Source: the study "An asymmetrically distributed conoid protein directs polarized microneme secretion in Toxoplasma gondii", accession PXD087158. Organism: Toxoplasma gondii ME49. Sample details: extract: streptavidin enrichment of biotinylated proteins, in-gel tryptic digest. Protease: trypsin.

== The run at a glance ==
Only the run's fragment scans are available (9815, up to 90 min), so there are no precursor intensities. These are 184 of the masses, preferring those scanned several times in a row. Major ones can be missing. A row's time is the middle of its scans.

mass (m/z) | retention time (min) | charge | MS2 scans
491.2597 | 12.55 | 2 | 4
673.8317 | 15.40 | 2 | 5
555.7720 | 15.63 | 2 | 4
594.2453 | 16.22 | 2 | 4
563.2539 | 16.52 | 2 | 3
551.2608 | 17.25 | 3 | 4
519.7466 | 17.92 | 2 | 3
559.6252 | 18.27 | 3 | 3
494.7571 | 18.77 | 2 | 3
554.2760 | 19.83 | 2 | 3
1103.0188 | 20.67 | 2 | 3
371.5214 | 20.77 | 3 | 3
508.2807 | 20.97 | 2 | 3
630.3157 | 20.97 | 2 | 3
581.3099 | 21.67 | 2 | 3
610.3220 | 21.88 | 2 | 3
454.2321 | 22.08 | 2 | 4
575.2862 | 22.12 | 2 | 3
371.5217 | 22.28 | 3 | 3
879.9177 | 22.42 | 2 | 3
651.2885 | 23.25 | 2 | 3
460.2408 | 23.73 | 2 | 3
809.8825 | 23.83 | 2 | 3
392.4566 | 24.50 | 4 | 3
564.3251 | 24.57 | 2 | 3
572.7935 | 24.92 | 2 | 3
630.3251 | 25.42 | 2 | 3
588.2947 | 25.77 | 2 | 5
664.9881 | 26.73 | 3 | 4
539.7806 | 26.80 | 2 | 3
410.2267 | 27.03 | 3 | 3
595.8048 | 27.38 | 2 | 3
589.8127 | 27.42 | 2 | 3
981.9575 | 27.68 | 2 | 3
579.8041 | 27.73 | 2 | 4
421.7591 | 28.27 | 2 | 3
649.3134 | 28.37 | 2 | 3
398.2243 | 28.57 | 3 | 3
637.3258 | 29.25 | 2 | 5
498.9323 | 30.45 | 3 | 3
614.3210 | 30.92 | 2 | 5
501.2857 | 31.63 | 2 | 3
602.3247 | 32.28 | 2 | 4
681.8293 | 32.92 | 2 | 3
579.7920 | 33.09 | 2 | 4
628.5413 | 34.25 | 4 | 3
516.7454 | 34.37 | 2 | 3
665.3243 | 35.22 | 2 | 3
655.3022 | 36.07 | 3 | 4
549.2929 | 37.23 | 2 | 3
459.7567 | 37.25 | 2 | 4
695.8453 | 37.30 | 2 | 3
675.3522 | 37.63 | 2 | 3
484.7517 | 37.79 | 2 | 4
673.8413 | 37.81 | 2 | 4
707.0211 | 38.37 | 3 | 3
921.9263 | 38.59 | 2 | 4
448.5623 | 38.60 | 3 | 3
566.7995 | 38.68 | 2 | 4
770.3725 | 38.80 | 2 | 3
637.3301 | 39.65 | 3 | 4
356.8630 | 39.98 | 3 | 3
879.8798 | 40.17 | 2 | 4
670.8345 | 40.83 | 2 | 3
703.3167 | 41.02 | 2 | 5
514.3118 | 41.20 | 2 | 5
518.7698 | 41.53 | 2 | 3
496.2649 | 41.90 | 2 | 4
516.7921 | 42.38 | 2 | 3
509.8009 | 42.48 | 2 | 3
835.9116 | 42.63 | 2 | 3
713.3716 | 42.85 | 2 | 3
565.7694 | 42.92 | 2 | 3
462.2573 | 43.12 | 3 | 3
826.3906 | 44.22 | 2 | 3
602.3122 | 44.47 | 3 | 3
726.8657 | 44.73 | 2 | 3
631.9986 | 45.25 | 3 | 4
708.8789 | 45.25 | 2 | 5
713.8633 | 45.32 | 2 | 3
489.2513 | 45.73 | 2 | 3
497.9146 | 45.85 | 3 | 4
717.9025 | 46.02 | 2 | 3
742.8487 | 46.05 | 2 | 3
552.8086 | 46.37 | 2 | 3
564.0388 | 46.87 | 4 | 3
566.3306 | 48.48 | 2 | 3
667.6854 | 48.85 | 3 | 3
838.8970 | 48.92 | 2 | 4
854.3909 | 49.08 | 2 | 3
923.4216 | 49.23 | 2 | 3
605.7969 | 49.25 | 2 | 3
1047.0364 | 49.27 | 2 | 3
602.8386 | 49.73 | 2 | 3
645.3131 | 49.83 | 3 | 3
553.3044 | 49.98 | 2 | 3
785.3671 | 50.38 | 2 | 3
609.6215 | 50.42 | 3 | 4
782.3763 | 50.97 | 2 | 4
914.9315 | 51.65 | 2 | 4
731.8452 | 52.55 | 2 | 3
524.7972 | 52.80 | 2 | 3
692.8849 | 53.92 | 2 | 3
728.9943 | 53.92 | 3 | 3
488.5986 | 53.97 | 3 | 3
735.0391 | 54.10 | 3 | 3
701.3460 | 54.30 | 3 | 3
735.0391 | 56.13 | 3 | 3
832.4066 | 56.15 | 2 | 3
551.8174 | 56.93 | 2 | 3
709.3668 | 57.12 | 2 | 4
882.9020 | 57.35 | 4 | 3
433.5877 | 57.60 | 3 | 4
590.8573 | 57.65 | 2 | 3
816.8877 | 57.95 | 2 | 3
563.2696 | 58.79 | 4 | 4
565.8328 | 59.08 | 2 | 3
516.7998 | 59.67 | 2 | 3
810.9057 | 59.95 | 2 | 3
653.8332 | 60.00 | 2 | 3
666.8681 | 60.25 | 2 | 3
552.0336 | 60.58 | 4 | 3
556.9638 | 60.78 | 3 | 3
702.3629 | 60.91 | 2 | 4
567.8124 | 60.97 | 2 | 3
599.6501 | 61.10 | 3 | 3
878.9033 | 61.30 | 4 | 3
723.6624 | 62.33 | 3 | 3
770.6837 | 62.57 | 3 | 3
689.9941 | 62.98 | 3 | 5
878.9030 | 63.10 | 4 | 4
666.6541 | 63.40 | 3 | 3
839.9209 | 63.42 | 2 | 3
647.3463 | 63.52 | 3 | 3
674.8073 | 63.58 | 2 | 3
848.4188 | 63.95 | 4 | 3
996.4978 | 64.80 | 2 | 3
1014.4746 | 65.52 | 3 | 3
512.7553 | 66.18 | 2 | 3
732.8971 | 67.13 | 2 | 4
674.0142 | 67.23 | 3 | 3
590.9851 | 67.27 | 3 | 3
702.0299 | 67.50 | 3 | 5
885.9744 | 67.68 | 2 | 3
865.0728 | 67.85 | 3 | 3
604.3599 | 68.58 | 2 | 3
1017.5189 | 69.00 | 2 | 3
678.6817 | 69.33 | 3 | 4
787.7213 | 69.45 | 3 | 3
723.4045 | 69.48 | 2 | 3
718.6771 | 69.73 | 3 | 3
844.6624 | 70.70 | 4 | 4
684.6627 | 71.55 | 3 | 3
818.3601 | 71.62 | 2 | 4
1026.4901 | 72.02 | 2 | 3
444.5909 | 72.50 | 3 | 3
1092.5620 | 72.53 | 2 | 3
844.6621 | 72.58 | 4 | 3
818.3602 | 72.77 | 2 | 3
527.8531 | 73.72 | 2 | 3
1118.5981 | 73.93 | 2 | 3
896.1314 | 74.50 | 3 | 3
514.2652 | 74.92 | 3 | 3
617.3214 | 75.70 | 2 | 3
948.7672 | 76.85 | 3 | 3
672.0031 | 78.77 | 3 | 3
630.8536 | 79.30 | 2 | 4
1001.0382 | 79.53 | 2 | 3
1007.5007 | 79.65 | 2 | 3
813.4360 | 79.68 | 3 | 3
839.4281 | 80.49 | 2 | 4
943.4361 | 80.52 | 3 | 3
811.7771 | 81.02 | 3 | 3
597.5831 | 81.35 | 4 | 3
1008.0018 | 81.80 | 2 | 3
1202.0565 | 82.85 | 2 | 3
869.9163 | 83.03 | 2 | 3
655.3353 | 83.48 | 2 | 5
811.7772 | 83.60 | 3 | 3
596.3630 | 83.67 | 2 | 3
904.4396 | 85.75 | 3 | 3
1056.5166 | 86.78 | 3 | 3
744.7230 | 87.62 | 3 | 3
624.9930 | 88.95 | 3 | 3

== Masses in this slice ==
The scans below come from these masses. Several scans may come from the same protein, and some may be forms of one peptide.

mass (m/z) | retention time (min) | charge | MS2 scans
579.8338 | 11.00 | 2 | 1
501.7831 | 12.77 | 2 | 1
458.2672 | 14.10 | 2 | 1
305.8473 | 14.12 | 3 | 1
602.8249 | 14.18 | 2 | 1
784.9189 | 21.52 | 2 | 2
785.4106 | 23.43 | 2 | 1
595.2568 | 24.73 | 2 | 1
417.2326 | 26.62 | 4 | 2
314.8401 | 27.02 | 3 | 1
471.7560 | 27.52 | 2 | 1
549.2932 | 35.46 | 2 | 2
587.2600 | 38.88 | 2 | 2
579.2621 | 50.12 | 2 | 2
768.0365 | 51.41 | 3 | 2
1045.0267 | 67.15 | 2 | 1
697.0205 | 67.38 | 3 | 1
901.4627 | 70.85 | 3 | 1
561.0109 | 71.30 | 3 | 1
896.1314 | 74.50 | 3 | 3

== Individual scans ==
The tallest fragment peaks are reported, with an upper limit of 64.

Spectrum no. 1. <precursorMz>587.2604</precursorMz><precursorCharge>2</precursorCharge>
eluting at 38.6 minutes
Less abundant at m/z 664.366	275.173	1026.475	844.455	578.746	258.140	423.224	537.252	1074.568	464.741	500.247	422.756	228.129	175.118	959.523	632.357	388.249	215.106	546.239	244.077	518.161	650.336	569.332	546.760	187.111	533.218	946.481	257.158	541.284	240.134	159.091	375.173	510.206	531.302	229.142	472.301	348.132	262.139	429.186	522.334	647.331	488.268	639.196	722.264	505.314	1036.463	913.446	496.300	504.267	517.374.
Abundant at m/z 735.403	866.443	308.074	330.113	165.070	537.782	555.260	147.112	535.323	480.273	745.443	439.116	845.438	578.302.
Possible sequences:
1. M(+15.99)C(+57.02)MAEFLQK | 0.99
Ion assignments: y1 at 147.11 | y2 at 275.17 | y3 at 388.25 | y4 at 535.32 | y5 at 664.37 | y6 at 735.40 | y7 at 866.44 | y8 at 1026.48 | b2 at 308.07 | b3 at 439.12 | b5 at 639.20 | y2-H2O at 257.16 | y5-NH3 at 647.33 | b2-CH4SO at 244.08 | b6-CH4SO at 722.26 | p-CH4SO++ at 555.26 | p-NH3++ at 578.75
Looks chimeric with: VDDVLKELDK (2+), giving y2 at 262.14 | y4 at 504.27 | y5 at 632.36 | y6 at 745.44 | y9 at 1074.57

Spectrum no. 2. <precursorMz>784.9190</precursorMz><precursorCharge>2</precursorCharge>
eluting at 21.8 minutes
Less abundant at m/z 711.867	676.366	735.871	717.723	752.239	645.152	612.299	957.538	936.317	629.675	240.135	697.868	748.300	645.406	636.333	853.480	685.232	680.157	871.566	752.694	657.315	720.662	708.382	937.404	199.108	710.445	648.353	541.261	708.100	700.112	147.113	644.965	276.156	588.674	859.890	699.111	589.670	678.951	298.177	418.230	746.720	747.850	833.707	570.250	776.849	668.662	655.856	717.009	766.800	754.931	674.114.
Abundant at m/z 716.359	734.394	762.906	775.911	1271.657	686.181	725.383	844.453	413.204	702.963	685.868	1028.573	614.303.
Possible sequences:
1. TPVDQALKPNSAAEK | 0.99
Ion assignments: y1 at 147.11 | y2 at 276.16 | y4 at 418.23 | y7 at 716.36 | y8 at 844.45 | y9 at 957.54 | y10 at 1028.57 | y12 at 1271.66 | y12++ at 636.33 | y13++ at 685.87 | y14++ at 734.39 | b2 at 199.11 | b3 at 298.18 | b4 at 413.20 | b5 at 541.26 | b6 at 612.30 | b7 at 725.38 | b8 at 853.48 | b14++ at 711.87 | p-H2O++ at 775.91 | int PNSAAE at 570.25

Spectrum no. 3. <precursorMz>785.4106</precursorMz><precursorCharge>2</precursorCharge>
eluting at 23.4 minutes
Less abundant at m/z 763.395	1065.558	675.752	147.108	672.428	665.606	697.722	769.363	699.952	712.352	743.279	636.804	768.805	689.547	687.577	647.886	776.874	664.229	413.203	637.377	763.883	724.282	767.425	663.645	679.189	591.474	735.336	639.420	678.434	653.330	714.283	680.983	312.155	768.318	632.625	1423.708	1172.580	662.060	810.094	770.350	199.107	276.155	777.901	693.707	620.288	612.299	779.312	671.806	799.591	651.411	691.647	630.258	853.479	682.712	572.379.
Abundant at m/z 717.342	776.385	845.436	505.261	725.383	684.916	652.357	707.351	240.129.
Relative to scan 2, the neutral mass is about 0.98 Da heavier. The peaks in common include scan 2's b2, b4, b6, b7, b8 and y2. Moved by the same mass, divided by the ion's charge: that scan's b14++ to 712.35, y7 to 717.34, y8 to 845.44.
Possible sequences:
1. TPVDQALKPN(+0.98)SAAEK | 0.98
Ion assignments: y2 at 276.16 | y5 at 505.26 | y6 at 620.29 | y7 at 717.34 | y8 at 845.44 | b2 at 199.11 | b4 at 413.20 | b6 at 612.30 | b7 at 725.38 | b8 at 853.48 | b10 at 1065.56 | b14 at 1423.71 | b14++ at 712.35 | int PVD at 312.16

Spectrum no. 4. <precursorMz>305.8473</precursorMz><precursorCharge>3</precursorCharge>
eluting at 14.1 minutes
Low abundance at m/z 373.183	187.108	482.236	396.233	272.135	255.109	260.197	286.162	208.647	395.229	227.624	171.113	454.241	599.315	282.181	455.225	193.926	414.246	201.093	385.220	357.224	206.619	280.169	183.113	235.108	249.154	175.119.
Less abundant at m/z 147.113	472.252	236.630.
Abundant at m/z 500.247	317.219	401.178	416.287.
Possible sequences:
1. DREVVGIK | 0.99
Ion assignments: y1 at 147.11 | y2 at 260.20 | y3 at 317.22 | y4 at 416.29 | y4++ at 208.65 | b2 at 272.14 | b3 at 401.18 | b3++ at 201.09 | b4 at 500.25 | b5 at 599.32 | b2-NH3 at 255.11 | b4-H2O at 482.24 | a3 at 373.18 | a4 at 472.25 | int GI at 171.11 | int REV at 385.22

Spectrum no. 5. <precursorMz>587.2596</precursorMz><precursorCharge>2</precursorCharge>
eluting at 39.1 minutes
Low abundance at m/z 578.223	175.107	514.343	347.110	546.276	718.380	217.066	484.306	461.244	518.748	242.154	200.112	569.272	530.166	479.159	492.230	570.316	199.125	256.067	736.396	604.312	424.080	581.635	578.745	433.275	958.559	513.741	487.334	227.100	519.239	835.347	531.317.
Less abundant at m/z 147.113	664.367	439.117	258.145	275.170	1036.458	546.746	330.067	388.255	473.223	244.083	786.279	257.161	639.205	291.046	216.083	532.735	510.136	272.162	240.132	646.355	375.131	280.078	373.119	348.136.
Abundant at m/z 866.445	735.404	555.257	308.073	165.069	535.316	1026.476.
The same precursor as scan 1. The peaks in common include that scan's b3, y1, y2, y3, y5, y6, y7 and y8.
Possible sequences:
1. M(+15.99)C(+57.02)MAEFLQK | 0.99
Ion assignments: y1 at 147.11 | y2 at 275.17 | y3 at 388.26 | y5 at 664.37 | y6 at 735.40 | y7 at 866.45 | y8 at 1026.48 | y8++ at 513.74 | b2 at 308.07 | b3 at 439.12 | y2-H2O at 257.16 | y2-NH3 at 258.15 | y5-H2O at 646.36 | y6-NH3 at 718.38 | b7-CH4SO at 835.35 | a2 at 280.08 | p-CH4SO++ at 555.26 | p-NH3++ at 578.75

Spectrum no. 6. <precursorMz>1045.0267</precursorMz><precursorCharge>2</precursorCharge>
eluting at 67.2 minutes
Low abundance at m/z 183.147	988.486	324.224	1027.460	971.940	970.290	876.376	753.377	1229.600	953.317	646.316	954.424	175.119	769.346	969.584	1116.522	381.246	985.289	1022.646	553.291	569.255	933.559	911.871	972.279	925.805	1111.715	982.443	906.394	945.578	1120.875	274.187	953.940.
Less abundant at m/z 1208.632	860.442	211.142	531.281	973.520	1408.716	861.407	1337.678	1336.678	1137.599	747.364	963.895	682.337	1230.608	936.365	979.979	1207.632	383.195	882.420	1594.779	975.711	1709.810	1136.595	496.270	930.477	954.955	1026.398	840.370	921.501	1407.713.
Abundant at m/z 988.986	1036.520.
Possible sequences:
1. IPLGDGEAEAYILTDQEVR | 0.99
Ion assignments: y1 at 175.12 | y2 at 274.19 | y4 at 531.28 | y5 at 646.32 | y6 at 747.36 | y7 at 860.44 | y8 at 973.52 | y9 at 1136.60 | y10 at 1207.63 | y11 at 1336.68 | y12 at 1407.71 | y18++ at 988.49 | b2 at 211.14 | b3 at 324.22 | b4 at 381.25 | b5 at 496.27 | b6 at 553.29 | b7 at 682.34 | b8 at 753.38 | b9 at 882.42 | b11 at 1116.52 | b12 at 1229.60 | y18-NH3++ at 979.98 | a2 at 183.15 | p-NH3++ at 1036.52 | int PLGD at 383.20 | int PLGDGE at 569.26 | y11 13C at 1337.68

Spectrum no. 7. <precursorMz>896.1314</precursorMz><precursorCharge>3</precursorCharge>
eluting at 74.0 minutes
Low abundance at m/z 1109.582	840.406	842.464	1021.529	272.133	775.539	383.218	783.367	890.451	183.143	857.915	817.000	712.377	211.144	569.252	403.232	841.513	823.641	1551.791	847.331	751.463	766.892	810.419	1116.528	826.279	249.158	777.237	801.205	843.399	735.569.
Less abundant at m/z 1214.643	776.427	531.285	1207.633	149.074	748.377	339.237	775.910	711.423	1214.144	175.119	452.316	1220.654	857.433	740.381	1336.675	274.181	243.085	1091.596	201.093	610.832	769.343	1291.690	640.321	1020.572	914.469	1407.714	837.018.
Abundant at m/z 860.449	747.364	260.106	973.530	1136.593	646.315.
Compared with scan 6, this peptide measures about 597.33 Da heavier. Recurring here: that scan's y5, y6, y7, y8, y9, y10, y11 and y12.
Possible sequences:
1. MQPIKIPLGDGEAEAYILTDQEVR | 0.99
Ion assignments: y1 at 175.12 | y3 at 403.23 | y4 at 531.29 | y5 at 646.32 | y6 at 747.36 | y7 at 860.45 | y8 at 973.53 | y9 at 1136.59 | y10 at 1207.63 | y11 at 1336.68 | y12 at 1407.71 | y22++ at 1214.14 | b2 at 260.11 | b6 at 711.42 | b14++ at 740.38 | b16++ at 857.43 | b15-H2O++ at 766.89 | p-NH3+++ at 890.45 | int PI at 211.14 | int PIK at 339.24 | y22++ 13C at 1214.64

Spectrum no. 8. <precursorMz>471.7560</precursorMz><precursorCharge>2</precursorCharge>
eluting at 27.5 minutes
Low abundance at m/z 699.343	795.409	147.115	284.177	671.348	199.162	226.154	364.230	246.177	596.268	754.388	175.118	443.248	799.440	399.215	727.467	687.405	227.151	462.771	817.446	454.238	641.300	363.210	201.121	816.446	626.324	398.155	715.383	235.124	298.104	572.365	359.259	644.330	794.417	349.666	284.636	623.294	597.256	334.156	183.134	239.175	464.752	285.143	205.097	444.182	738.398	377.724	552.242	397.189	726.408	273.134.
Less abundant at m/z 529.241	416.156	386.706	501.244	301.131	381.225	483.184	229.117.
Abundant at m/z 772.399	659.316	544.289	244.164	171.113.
Possible sequences:
1. GLLDYHPK | 0.99
Ion assignments: y1 at 147.12 | y2 at 244.16 | y3 at 381.23 | y4 at 544.29 | y5 at 659.32 | y6 at 772.40 | y6++ at 386.71 | y7++ at 443.25 | b2 at 171.11 | b6 at 699.34 | y2-H2O at 226.15 | y5-H2O at 641.30 | y6-H2O at 754.39 | a6 at 671.35 | int LD at 229.12 | int YH-CO at 273.13 | int YH at 301.13 | int DYH at 416.16 | int LDYH at 529.24

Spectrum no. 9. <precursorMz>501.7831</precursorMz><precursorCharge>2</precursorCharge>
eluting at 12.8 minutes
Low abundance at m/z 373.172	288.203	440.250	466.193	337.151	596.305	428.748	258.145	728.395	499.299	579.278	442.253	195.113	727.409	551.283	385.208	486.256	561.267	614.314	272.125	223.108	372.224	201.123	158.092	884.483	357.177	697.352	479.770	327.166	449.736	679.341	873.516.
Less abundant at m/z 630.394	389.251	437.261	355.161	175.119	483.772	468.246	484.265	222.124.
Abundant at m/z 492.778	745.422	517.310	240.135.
Possible sequences:
1. EKDLQTLR | 0.99
Ion assignments: y1 at 175.12 | y2 at 288.20 | y3 at 389.25 | y4 at 517.31 | y5 at 630.39 | y6 at 745.42 | y7 at 873.52 | y7++ at 437.26 | b2 at 258.15 | b3 at 373.17 | b4 at 486.26 | b5 at 614.31 | y1-NH3 at 158.09 | y3-NH3 at 372.22 | y4-H2O at 499.30 | y6-H2O at 727.41 | y6-NH3 at 728.40 | y7-NH3++ at 428.75 | b2-H2O at 240.14 | b3-H2O at 355.16 | b4-H2O at 468.25 | b5-H2O at 596.31 | b6-H2O at 697.35 | p-H2O++ at 492.78 | int DLQ at 357.18

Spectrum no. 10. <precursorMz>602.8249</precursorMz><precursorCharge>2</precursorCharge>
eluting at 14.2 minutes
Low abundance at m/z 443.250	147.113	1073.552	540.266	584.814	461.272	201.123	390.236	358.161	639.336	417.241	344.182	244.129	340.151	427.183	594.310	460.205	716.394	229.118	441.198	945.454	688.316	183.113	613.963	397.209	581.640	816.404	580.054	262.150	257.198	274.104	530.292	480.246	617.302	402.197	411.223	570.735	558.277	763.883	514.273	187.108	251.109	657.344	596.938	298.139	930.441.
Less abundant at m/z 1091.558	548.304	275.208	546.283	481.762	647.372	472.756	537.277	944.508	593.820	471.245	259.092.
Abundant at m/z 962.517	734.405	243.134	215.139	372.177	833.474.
Possible sequences:
1. IEEVSVSADKK | 0.99
Ion assignments: y1 at 147.11 | y2 at 275.21 | y3 at 390.24 | y4 at 461.27 | y5 at 548.30 | y6 at 647.37 | y7 at 734.41 | y8 at 833.47 | y8++ at 417.24 | y9 at 962.52 | y9++ at 481.76 | y10 at 1091.56 | y10++ at 546.28 | b2 at 243.13 | b3 at 372.18 | b4 at 471.25 | b5 at 558.28 | b6 at 657.34 | b9 at 930.44 | y2-H2O at 257.20 | y5-H2O at 530.29 | y7-H2O at 716.39 | y9-H2O at 944.51 | y9-H2O++ at 472.76 | y10-H2O at 1073.55 | y10-H2O++ at 537.28 | b5-H2O at 540.27 | b6-H2O at 639.34 | a2 at 215.14 | a3 at 344.18 | a4 at 443.25 | p-H2O++ at 593.82 | p-NH3++ at 594.31 | int VS at 187.11 | int EV-CO at 201.12 | int EV at 229.12 | int DK at 244.13 | int EE at 259.09 | int SAD at 274.10 | int EEV-H2O at 340.15 | int EEV at 358.16 | int SADK at 402.20

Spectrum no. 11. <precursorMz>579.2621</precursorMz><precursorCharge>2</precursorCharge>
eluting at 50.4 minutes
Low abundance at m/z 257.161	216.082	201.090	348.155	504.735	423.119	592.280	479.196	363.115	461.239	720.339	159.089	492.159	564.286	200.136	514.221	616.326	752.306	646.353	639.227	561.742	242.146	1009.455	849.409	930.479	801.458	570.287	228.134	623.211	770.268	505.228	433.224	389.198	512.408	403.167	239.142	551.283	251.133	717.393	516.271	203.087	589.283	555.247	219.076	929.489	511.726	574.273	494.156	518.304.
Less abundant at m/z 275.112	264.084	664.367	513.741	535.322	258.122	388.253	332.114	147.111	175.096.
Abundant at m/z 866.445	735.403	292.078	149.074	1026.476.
Relative to scan 5, the neutral mass is about 15.99 Da lighter. Recurring here: that scan's y1, y3, y5, y6, y7, y8 and y8++. Moved by the same mass: that scan's b2 to 292.08, b3 to 423.12.
Possible sequences:
1. MC(+57.02)MAEFLQK | 0.99
Ion assignments: y1 at 147.11 | y3 at 388.25 | y4 at 535.32 | y5 at 664.37 | y6 at 735.40 | y7 at 866.45 | y8 at 1026.48 | y8++ at 513.74 | b2 at 292.08 | b3 at 423.12 | b4 at 494.16 | b6 at 770.27 | y2-H2O at 257.16 | y5-H2O at 646.35 | y6-H2O at 717.39 | y7-NH3 at 849.41 | y8-NH3 at 1009.46 | y8-H2O++ at 504.74 | y8-NH3++ at 505.23 | a2 at 264.08 | int AEF at 348.16 | int C(+57.02)MA at 363.12 | int AEFL at 461.24 | int MAEF at 479.20 | int C(+57.02)MAE at 492.16

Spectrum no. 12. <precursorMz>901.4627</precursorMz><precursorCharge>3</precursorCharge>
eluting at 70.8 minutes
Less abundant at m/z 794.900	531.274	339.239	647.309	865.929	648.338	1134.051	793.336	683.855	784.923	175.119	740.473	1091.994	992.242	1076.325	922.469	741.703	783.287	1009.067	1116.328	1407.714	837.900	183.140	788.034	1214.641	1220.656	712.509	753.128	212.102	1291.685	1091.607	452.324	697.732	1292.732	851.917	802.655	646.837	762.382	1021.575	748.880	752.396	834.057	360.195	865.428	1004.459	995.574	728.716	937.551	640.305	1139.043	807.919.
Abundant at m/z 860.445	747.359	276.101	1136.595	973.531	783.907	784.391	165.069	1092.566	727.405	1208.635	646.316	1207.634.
Compared with scan 7, this peptide measures about 15.99 Da heavier. Recurring here: scan 7's y1, y5, y6, y7, y8, y9, y10 and y12. Shifted by that mass, divided by the ion's charge: that scan's b2 to 276.10, b16++ to 865.43.
Possible sequences:
1. M(+15.99)QPIKIPLGDGEAEAYILTDQEVR | 0.99
Ion assignments: y1 at 175.12 | y5 at 646.32 | y6 at 747.36 | y7 at 860.45 | y8 at 973.53 | y9 at 1136.60 | y10 at 1207.63 | y12 at 1407.71 | b2 at 276.10 | b8 at 937.55 | b12++ at 648.34 | b13++ at 683.86 | b16++ at 865.43 | b2-CH4SO at 212.10 | b10-NH3 at 1092.57 | int PIK at 339.24 | int PIKI at 452.32 | b16++ 13C at 865.93 | y10 13C at 1208.64

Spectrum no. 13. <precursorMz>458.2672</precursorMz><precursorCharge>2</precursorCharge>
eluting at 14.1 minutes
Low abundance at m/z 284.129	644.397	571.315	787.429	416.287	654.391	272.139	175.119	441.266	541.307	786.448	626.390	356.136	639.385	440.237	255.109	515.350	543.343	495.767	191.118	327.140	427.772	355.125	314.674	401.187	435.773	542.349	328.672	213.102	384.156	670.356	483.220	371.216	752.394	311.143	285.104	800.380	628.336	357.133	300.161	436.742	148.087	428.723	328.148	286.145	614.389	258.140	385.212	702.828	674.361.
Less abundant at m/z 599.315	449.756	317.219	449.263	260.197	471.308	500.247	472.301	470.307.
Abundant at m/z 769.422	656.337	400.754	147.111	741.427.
The same neutral mass as scan 4, in a different charge state and at about the same time. Shared peaks include that scan's b2, b4, b5, y1, y2, y3 and y4.
Possible sequences:
1. DREVVGIK | 0.99
Ion assignments: y1 at 147.11 | y2 at 260.20 | y3 at 317.22 | y4 at 416.29 | y5 at 515.35 | y6 at 644.40 | y7++ at 400.75 | b2 at 272.14 | b4 at 500.25 | b5 at 599.32 | b5++ at 300.16 | b6 at 656.34 | b6++ at 328.67 | b7 at 769.42 | b7++ at 385.21 | y6-H2O at 626.39 | b2-NH3 at 255.11 | b3-NH3 at 384.16 | b4-NH3 at 483.22 | b7-NH3 at 752.39 | a7 at 741.43 | p-H2O++ at 449.26 | p-NH3++ at 449.76

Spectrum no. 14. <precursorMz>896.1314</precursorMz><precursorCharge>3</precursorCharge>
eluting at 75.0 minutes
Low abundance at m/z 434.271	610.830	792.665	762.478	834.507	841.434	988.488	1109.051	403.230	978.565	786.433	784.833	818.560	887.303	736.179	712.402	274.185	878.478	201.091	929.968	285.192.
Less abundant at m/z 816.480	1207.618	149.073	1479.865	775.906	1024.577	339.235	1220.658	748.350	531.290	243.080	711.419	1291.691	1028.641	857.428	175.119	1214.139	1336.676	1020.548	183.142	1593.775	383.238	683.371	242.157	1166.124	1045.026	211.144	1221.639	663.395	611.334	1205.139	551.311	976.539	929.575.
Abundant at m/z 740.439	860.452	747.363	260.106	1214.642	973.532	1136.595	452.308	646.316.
The same precursor as scan 7. The peaks in common include scan 7's y4, y5, y6, y7, y8, y9, y11 and y22++.
Possible sequences:
1. MQPIKIPLGDGEAEAYILTDQEVR | 0.99
Ion assignments: y1 at 175.12 | y2 at 274.19 | y3 at 403.23 | y4 at 531.29 | y5 at 646.32 | y6 at 747.36 | y7 at 860.45 | y8 at 973.53 | y9 at 1136.60 | y11 at 1336.68 | y14 at 1593.78 | y18++ at 988.49 | y19++ at 1045.03 | y22++ at 1214.14 | b2 at 260.11 | b6 at 711.42 | b15++ at 775.91 | b16++ at 857.43 | y22-H2O++ at 1205.14 | b2-NH3 at 243.08 | int PI at 211.14

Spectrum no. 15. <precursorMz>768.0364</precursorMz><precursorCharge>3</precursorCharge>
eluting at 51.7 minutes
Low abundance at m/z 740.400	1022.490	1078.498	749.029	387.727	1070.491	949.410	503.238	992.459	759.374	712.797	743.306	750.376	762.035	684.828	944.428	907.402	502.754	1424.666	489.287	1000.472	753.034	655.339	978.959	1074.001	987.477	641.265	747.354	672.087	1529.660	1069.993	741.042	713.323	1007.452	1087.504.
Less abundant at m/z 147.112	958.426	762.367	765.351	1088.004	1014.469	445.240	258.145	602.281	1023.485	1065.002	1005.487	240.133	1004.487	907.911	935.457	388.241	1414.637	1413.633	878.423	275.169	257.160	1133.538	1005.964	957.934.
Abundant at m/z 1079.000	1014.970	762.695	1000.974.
Possible sequences:
1. RC(+57.02)WVYLGSFEDDRETLQK | 0.99
Ion assignments: y1 at 147.11 | y2 at 275.17 | y6++ at 387.73 | y7++ at 445.24 | y8++ at 502.75 | y9 at 1133.54 | y12 at 1424.67 | b4 at 602.28 | b5 at 765.35 | b7 at 935.46 | b8 at 1022.49 | b11 at 1413.63 | b14++ at 907.40 | b15++ at 957.93 | b16++ at 1014.47 | b17++ at 1078.50 | y2-H2O at 257.16 | y2-NH3 at 258.15 | y8-NH3 at 987.48 | b8-NH3++ at 503.24 | b15-NH3++ at 949.41 | b16-NH3++ at 1005.96 | b17-NH3++ at 1069.99 | p-H2O+++ at 762.04 | p-NH3+++ at 762.37 | p-NH3+++ 13C at 762.70 | b14++ 13C at 907.91 | b17-NH3++ 13C at 1070.49 | b11 13C at 1414.64

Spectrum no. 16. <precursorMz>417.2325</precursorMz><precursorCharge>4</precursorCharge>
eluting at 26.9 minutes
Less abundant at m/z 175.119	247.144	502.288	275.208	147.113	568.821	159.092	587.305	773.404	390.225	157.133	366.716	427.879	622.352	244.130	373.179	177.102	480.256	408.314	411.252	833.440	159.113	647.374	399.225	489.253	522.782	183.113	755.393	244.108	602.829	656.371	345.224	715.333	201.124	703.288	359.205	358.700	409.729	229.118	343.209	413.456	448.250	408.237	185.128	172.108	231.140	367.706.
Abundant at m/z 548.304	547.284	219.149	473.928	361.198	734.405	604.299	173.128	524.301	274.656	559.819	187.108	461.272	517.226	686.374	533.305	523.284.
Relative to scan 10, this peptide measures about 461.27 Da heavier. Shared peaks include scan 10's y1, y2, y4, y5, y6 and y7. Moved by the same mass: that scan's b3 to 833.44 (b7 here).
Possible sequences:
1. FVSKIEEVSVSADKK | 0.99
Ion assignments: y1 at 147.11 | y2 at 275.21 | y4 at 461.27 | y4++ at 231.14 | y5 at 548.30 | y5++ at 274.66 | y6 at 647.37 | y7 at 734.41 | y7++ at 367.71 | y11++ at 602.83 | y13+++ at 473.93 | b2 at 247.14 | b7 at 833.44 | y3-NH3++ at 187.11 | y7-H2O++ at 358.70 | y8-H2O++ at 408.24 | a2 at 219.15

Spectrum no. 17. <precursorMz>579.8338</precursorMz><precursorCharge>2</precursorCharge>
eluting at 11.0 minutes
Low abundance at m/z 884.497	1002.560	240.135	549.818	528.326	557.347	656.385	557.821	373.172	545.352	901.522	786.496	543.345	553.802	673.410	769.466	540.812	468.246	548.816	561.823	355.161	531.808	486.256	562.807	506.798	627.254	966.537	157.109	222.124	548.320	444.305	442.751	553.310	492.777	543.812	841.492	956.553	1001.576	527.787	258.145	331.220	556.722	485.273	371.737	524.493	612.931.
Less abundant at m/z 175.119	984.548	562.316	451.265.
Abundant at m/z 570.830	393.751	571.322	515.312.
Relative to scan 9, the neutral mass is about 156.10 Da heavier. The peaks in common include scan 9's b2, b3, b4 and y1. Moved by the same mass: that scan's y2 to 444.31 (y3 here), y3 to 545.35 (y4 here), y4 to 673.41 (y5 here), y5 to 786.50 (y6 here), y6 to 901.52 (y7 here).
Possible sequences:
1. EKDLQTLRR | 0.99
Ion assignments: y1 at 175.12 | y2 at 331.22 | y3 at 444.31 | y4 at 545.35 | y5 at 673.41 | y6 at 786.50 | y6++ at 393.75 | y7 at 901.52 | y7++ at 451.27 | y8++ at 515.31 | b2 at 258.15 | b3 at 373.17 | b4 at 486.26 | b8 at 984.55 | b8++ at 492.78 | y1-H2O at 157.11 | y4-NH3 at 528.33 | y5-NH3 at 656.39 | y6-NH3 at 769.47 | y7-NH3 at 884.50 | y7-NH3++ at 442.75 | y8-NH3++ at 506.80 | b2-H2O at 240.14 | b3-H2O at 355.16 | b4-H2O at 468.25 | b8-H2O at 966.54 | a8 at 956.55 | p-H2O++ at 570.83 | p-NH3++ at 571.32 | int KDLQ at 485.27

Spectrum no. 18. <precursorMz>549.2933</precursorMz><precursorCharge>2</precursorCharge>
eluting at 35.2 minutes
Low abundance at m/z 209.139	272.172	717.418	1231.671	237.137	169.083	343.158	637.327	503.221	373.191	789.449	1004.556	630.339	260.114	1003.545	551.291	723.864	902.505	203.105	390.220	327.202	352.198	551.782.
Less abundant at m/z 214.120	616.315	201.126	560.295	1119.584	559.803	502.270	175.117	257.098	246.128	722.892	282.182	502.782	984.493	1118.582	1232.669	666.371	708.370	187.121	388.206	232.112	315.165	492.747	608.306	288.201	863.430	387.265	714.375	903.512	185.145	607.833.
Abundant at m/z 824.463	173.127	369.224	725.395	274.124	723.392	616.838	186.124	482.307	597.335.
Possible sequences:
1. LC(+57.02)VQDLPPR | 0.99
Ion assignments: y1 at 175.12 | y2 at 272.17 | y3 at 369.22 | y4 at 482.31 | y5 at 597.34 | y6 at 725.40 | y7 at 824.46 | y8 at 984.49 | y8++ at 492.75 | b2 at 274.12 | b3 at 373.19 | y3-NH3 at 352.20 | y6-NH3 at 708.37 | a2 at 246.13

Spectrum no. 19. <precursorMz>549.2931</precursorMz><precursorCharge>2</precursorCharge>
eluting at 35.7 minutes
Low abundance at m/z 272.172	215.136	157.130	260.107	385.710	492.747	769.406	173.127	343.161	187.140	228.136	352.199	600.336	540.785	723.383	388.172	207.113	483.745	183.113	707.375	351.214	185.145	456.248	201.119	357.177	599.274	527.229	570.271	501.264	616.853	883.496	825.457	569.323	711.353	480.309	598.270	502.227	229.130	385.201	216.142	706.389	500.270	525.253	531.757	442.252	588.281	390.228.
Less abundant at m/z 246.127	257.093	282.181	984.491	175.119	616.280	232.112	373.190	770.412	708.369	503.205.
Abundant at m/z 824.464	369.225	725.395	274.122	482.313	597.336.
Same precursor as scan 18. Shared peaks include scan 18's y2, y3, y4, y5, y6, y7, y8 and y8++.
Possible sequences:
1. LC(+57.02)VQDLPPR | 0.99
Ion assignments: y1 at 175.12 | y2 at 272.17 | y3 at 369.23 | y4 at 482.31 | y5 at 597.34 | y6 at 725.40 | y7 at 824.46 | y8 at 984.49 | y8++ at 492.75 | b2 at 274.12 | b3 at 373.19 | b5 at 616.28 | y3-H2O at 351.21 | y3-NH3 at 352.20 | y6-NH3 at 708.37 | y8-H2O++ at 483.75 | b5-H2O at 598.27 | b6-H2O at 711.35 | a2 at 246.13 | a5 at 588.28 | p-NH3++ at 540.79 | int VQ at 228.14 | int C(+57.02)V-CO at 232.11 | int C(+57.02)V at 260.11 | int VQD at 343.16 | int QDL at 357.18 | int VQDL at 456.25

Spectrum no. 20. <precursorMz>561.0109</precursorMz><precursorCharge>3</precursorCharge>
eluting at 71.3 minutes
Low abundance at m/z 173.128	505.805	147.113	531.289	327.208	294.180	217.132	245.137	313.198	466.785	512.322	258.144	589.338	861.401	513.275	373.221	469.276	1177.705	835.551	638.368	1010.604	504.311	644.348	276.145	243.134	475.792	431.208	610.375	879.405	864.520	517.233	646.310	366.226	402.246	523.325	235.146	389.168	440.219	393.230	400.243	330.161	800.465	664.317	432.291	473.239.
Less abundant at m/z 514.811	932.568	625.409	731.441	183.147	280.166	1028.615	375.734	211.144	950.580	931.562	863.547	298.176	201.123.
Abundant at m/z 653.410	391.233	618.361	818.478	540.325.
Possible sequences:
1. RQLAALPLSLGGIPFK | 0.99
Ion assignments: y1 at 147.11 | y2 at 294.18 | y3 at 391.23 | y6 at 618.36 | y7 at 731.44 | y7++ at 366.23 | y8 at 818.48 | y9 at 931.56 | y10 at 1028.62 | y10++ at 514.81 | b4++ at 235.15 | b5 at 540.33 | b6 at 653.41 | b6++ at 327.21 | b7++ at 375.73 | b8 at 863.55 | b9 at 950.58 | b9++ at 475.79 | b12 at 1177.71 | y3-H2O at 373.22 | y8-H2O at 800.47 | y10-H2O at 1010.60 | y10-H2O++ at 505.81 | b9-H2O at 932.57 | b9-H2O++ at 466.79 | b10-H2O++ at 523.33 | a8 at 835.55 | int LS-CO at 173.13 | int LS at 201.12 | int LP at 211.14 | int SLG at 258.14 | int PLS-H2O at 280.17 | int PLS at 298.18

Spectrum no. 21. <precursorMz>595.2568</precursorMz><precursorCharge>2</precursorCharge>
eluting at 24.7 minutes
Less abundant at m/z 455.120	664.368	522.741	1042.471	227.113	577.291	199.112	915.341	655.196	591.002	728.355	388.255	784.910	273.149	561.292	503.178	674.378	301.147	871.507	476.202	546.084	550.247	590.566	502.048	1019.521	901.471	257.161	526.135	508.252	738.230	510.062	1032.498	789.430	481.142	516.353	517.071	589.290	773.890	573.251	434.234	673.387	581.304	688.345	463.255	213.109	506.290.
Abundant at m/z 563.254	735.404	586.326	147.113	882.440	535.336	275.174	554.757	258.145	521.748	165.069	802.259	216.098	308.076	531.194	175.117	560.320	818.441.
Relative to scan 1, the neutral mass is about 15.99 Da heavier. Recurring here: scan 1's b2, y1, y2, y3, y5 and y6. Moved by the same mass: that scan's b5 to 655.20, y7 to 882.44, y8 to 1042.47.
Possible sequences:
1. M(+15.99)C(+57.02)M(+15.99)AEFLQK | 0.99
Ion assignments: y1 at 147.11 | y2 at 275.17 | y3 at 388.26 | y5 at 664.37 | y6 at 735.40 | y7 at 882.44 | y8 at 1042.47 | b2 at 308.08 | b5 at 655.20 | b6 at 802.26 | b7 at 915.34 | y2-H2O at 257.16 | y2-NH3 at 258.15 | y7-CH4SO at 818.44

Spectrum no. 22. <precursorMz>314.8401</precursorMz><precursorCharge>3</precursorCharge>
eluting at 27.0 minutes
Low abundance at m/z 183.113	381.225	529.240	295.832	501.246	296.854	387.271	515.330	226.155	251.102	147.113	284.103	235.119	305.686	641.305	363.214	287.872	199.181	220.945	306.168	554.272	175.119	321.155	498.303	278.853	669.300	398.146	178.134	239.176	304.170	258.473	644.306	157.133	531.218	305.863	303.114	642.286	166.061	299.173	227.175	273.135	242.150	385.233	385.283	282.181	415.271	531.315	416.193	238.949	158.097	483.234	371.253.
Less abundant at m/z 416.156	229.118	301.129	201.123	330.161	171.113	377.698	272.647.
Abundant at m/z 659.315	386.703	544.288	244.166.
The same neutral mass as scan 8, in a different charge state. Recurring here: that scan's b2, y1, y2, y3, y4, y5 and y6++.
Possible sequences:
1. GLLDYHPK | 0.99
Ion assignments: y1 at 147.11 | y2 at 244.17 | y3 at 381.23 | y4 at 544.29 | y4++ at 272.65 | y5 at 659.32 | y5++ at 330.16 | y6++ at 386.70 | y7+++ at 295.83 | b2 at 171.11 | y2-H2O at 226.16 | y3-H2O at 363.21 | y5-H2O at 641.31 | y5-NH3 at 642.29 | y5-H2O++ at 321.16 | y6-H2O++ at 377.70 | int LL-CO at 199.18 | int LD-CO at 201.12 | int LL at 227.18 | int LD at 229.12 | int HP at 235.12 | int YH-CO at 273.14 | int YH at 301.13 | int DYH at 416.16 | int LDYH at 529.24

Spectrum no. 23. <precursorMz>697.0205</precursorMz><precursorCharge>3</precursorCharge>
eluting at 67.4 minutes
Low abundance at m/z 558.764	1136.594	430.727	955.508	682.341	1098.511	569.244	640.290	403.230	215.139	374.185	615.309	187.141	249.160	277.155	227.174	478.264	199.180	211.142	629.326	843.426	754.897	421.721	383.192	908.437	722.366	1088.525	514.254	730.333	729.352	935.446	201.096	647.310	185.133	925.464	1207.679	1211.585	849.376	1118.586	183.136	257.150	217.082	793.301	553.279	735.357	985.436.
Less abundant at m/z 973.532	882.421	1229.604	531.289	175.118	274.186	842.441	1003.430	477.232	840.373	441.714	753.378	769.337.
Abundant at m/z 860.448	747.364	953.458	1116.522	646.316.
The same neutral mass as scan 6, at another charge and at about the same time. Recurring here: scan 6's y1, y2, y4, y5, y6, y7, y8 and y9.
Possible sequences:
1. IPLGDGEAEAYILTDQEVR | 0.98
Ion assignments: y1 at 175.12 | y2 at 274.19 | y3 at 403.23 | y4 at 531.29 | y5 at 646.32 | y6 at 747.36 | y6++ at 374.19 | y7 at 860.45 | y7++ at 430.73 | y8 at 973.53 | y9 at 1136.59 | b2 at 211.14 | b7 at 682.34 | b8 at 753.38 | b9 at 882.42 | b10 at 953.46 | b11 at 1116.52 | b12 at 1229.60 | y6-H2O at 729.35 | y6-NH3 at 730.33 | y7-H2O at 842.44 | y7-NH3 at 843.43 | y7-H2O++ at 421.72 | y9-H2O at 1118.59 | b5-H2O at 478.26 | b10-H2O at 935.45 | b11-H2O at 1098.51 | b12-H2O at 1211.59 | a10 at 925.46 | a11 at 1088.53 | int IL-CO at 199.18 | int LT at 215.14 | int TD at 217.08 | int IL at 227.17 | int YI-CO at 249.16 | int YI at 277.16 | int PLGD at 383.19 | int EAYI at 477.23

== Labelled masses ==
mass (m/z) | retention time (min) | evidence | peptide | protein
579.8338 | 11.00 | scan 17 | EKDLQTLRR | HTH La-type RNA-binding domain-containing protein (S8G965)
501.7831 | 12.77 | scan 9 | EKDLQTLR | HTH La-type RNA-binding domain-containing protein (S8G965)
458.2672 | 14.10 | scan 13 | DREVVGIK | HTH La-type RNA-binding domain-containing protein (S8G965)
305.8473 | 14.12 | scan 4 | DREVVGIK | HTH La-type RNA-binding domain-containing protein (S8G965)
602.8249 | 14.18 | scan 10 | IEEVSVSADKK | HTH La-type RNA-binding domain-containing protein (S8G965)
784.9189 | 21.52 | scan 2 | TPVDQALKPNSAAEK | HTH La-type RNA-binding domain-containing protein (S8G965)
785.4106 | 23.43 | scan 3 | TPVDQALKPN(+0.98)SAAEK | HTH La-type RNA-binding domain-containing protein (S8G965)
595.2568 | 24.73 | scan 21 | M(+15.99)C(+57.02)M(+15.99)AEFLQK | HTH La-type RNA-binding domain-containing protein (S8G965)
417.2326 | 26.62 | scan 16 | FVSKIEEVSVSADKK | HTH La-type RNA-binding domain-containing protein (S8G965)
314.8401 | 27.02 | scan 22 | GLLDYHPK | HTH La-type RNA-binding domain-containing protein (S8G965)
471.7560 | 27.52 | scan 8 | GLLDYHPK | HTH La-type RNA-binding domain-containing protein (S8G965)
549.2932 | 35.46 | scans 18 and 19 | LC(+57.02)VQDLPPR | HTH La-type RNA-binding domain-containing protein (S8G965)
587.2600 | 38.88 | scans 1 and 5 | M(+15.99)C(+57.02)MAEFLQK | HTH La-type RNA-binding domain-containing protein (S8G965)
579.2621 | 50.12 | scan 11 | MC(+57.02)MAEFLQK | HTH La-type RNA-binding domain-containing protein (S8G965)
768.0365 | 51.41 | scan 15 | RC(+57.02)WVYLGSFEDDRETLQK | HTH La-type RNA-binding domain-containing protein (S8G965)
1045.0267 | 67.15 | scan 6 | IPLGDGEAEAYILTDQEVR | HTH La-type RNA-binding domain-containing protein (S8G965)
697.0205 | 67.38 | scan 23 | IPLGDGEAEAYILTDQEVR | HTH La-type RNA-binding domain-containing protein (S8G965)
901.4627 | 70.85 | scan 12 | M(+15.99)QPIKIPLGDGEAEAYILTDQEVR | HTH La-type RNA-binding domain-containing protein (S8G965)
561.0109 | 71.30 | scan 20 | RQLAALPLSLGGIPFK | HTH La-type RNA-binding domain-containing protein (S8G965)
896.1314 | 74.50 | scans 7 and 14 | MQPIKIPLGDGEAEAYILTDQEVR | HTH La-type RNA-binding domain-containing protein (S8G965)

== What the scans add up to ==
- Scans 1, 2, 3, 4, 5, 6, 7, 8, 9, 10, 11, 12, 13, 14, 15, 16, 17, 18, 19, 20, 21, 22 and 23: 13 peptides of HTH La-type RNA-binding domain-containing protein (TGME49_268950, S8G965). These scans cover residues 235-249, 252-302, 308-331, 338-361, 365-372 and 381-388 of its 543 residues.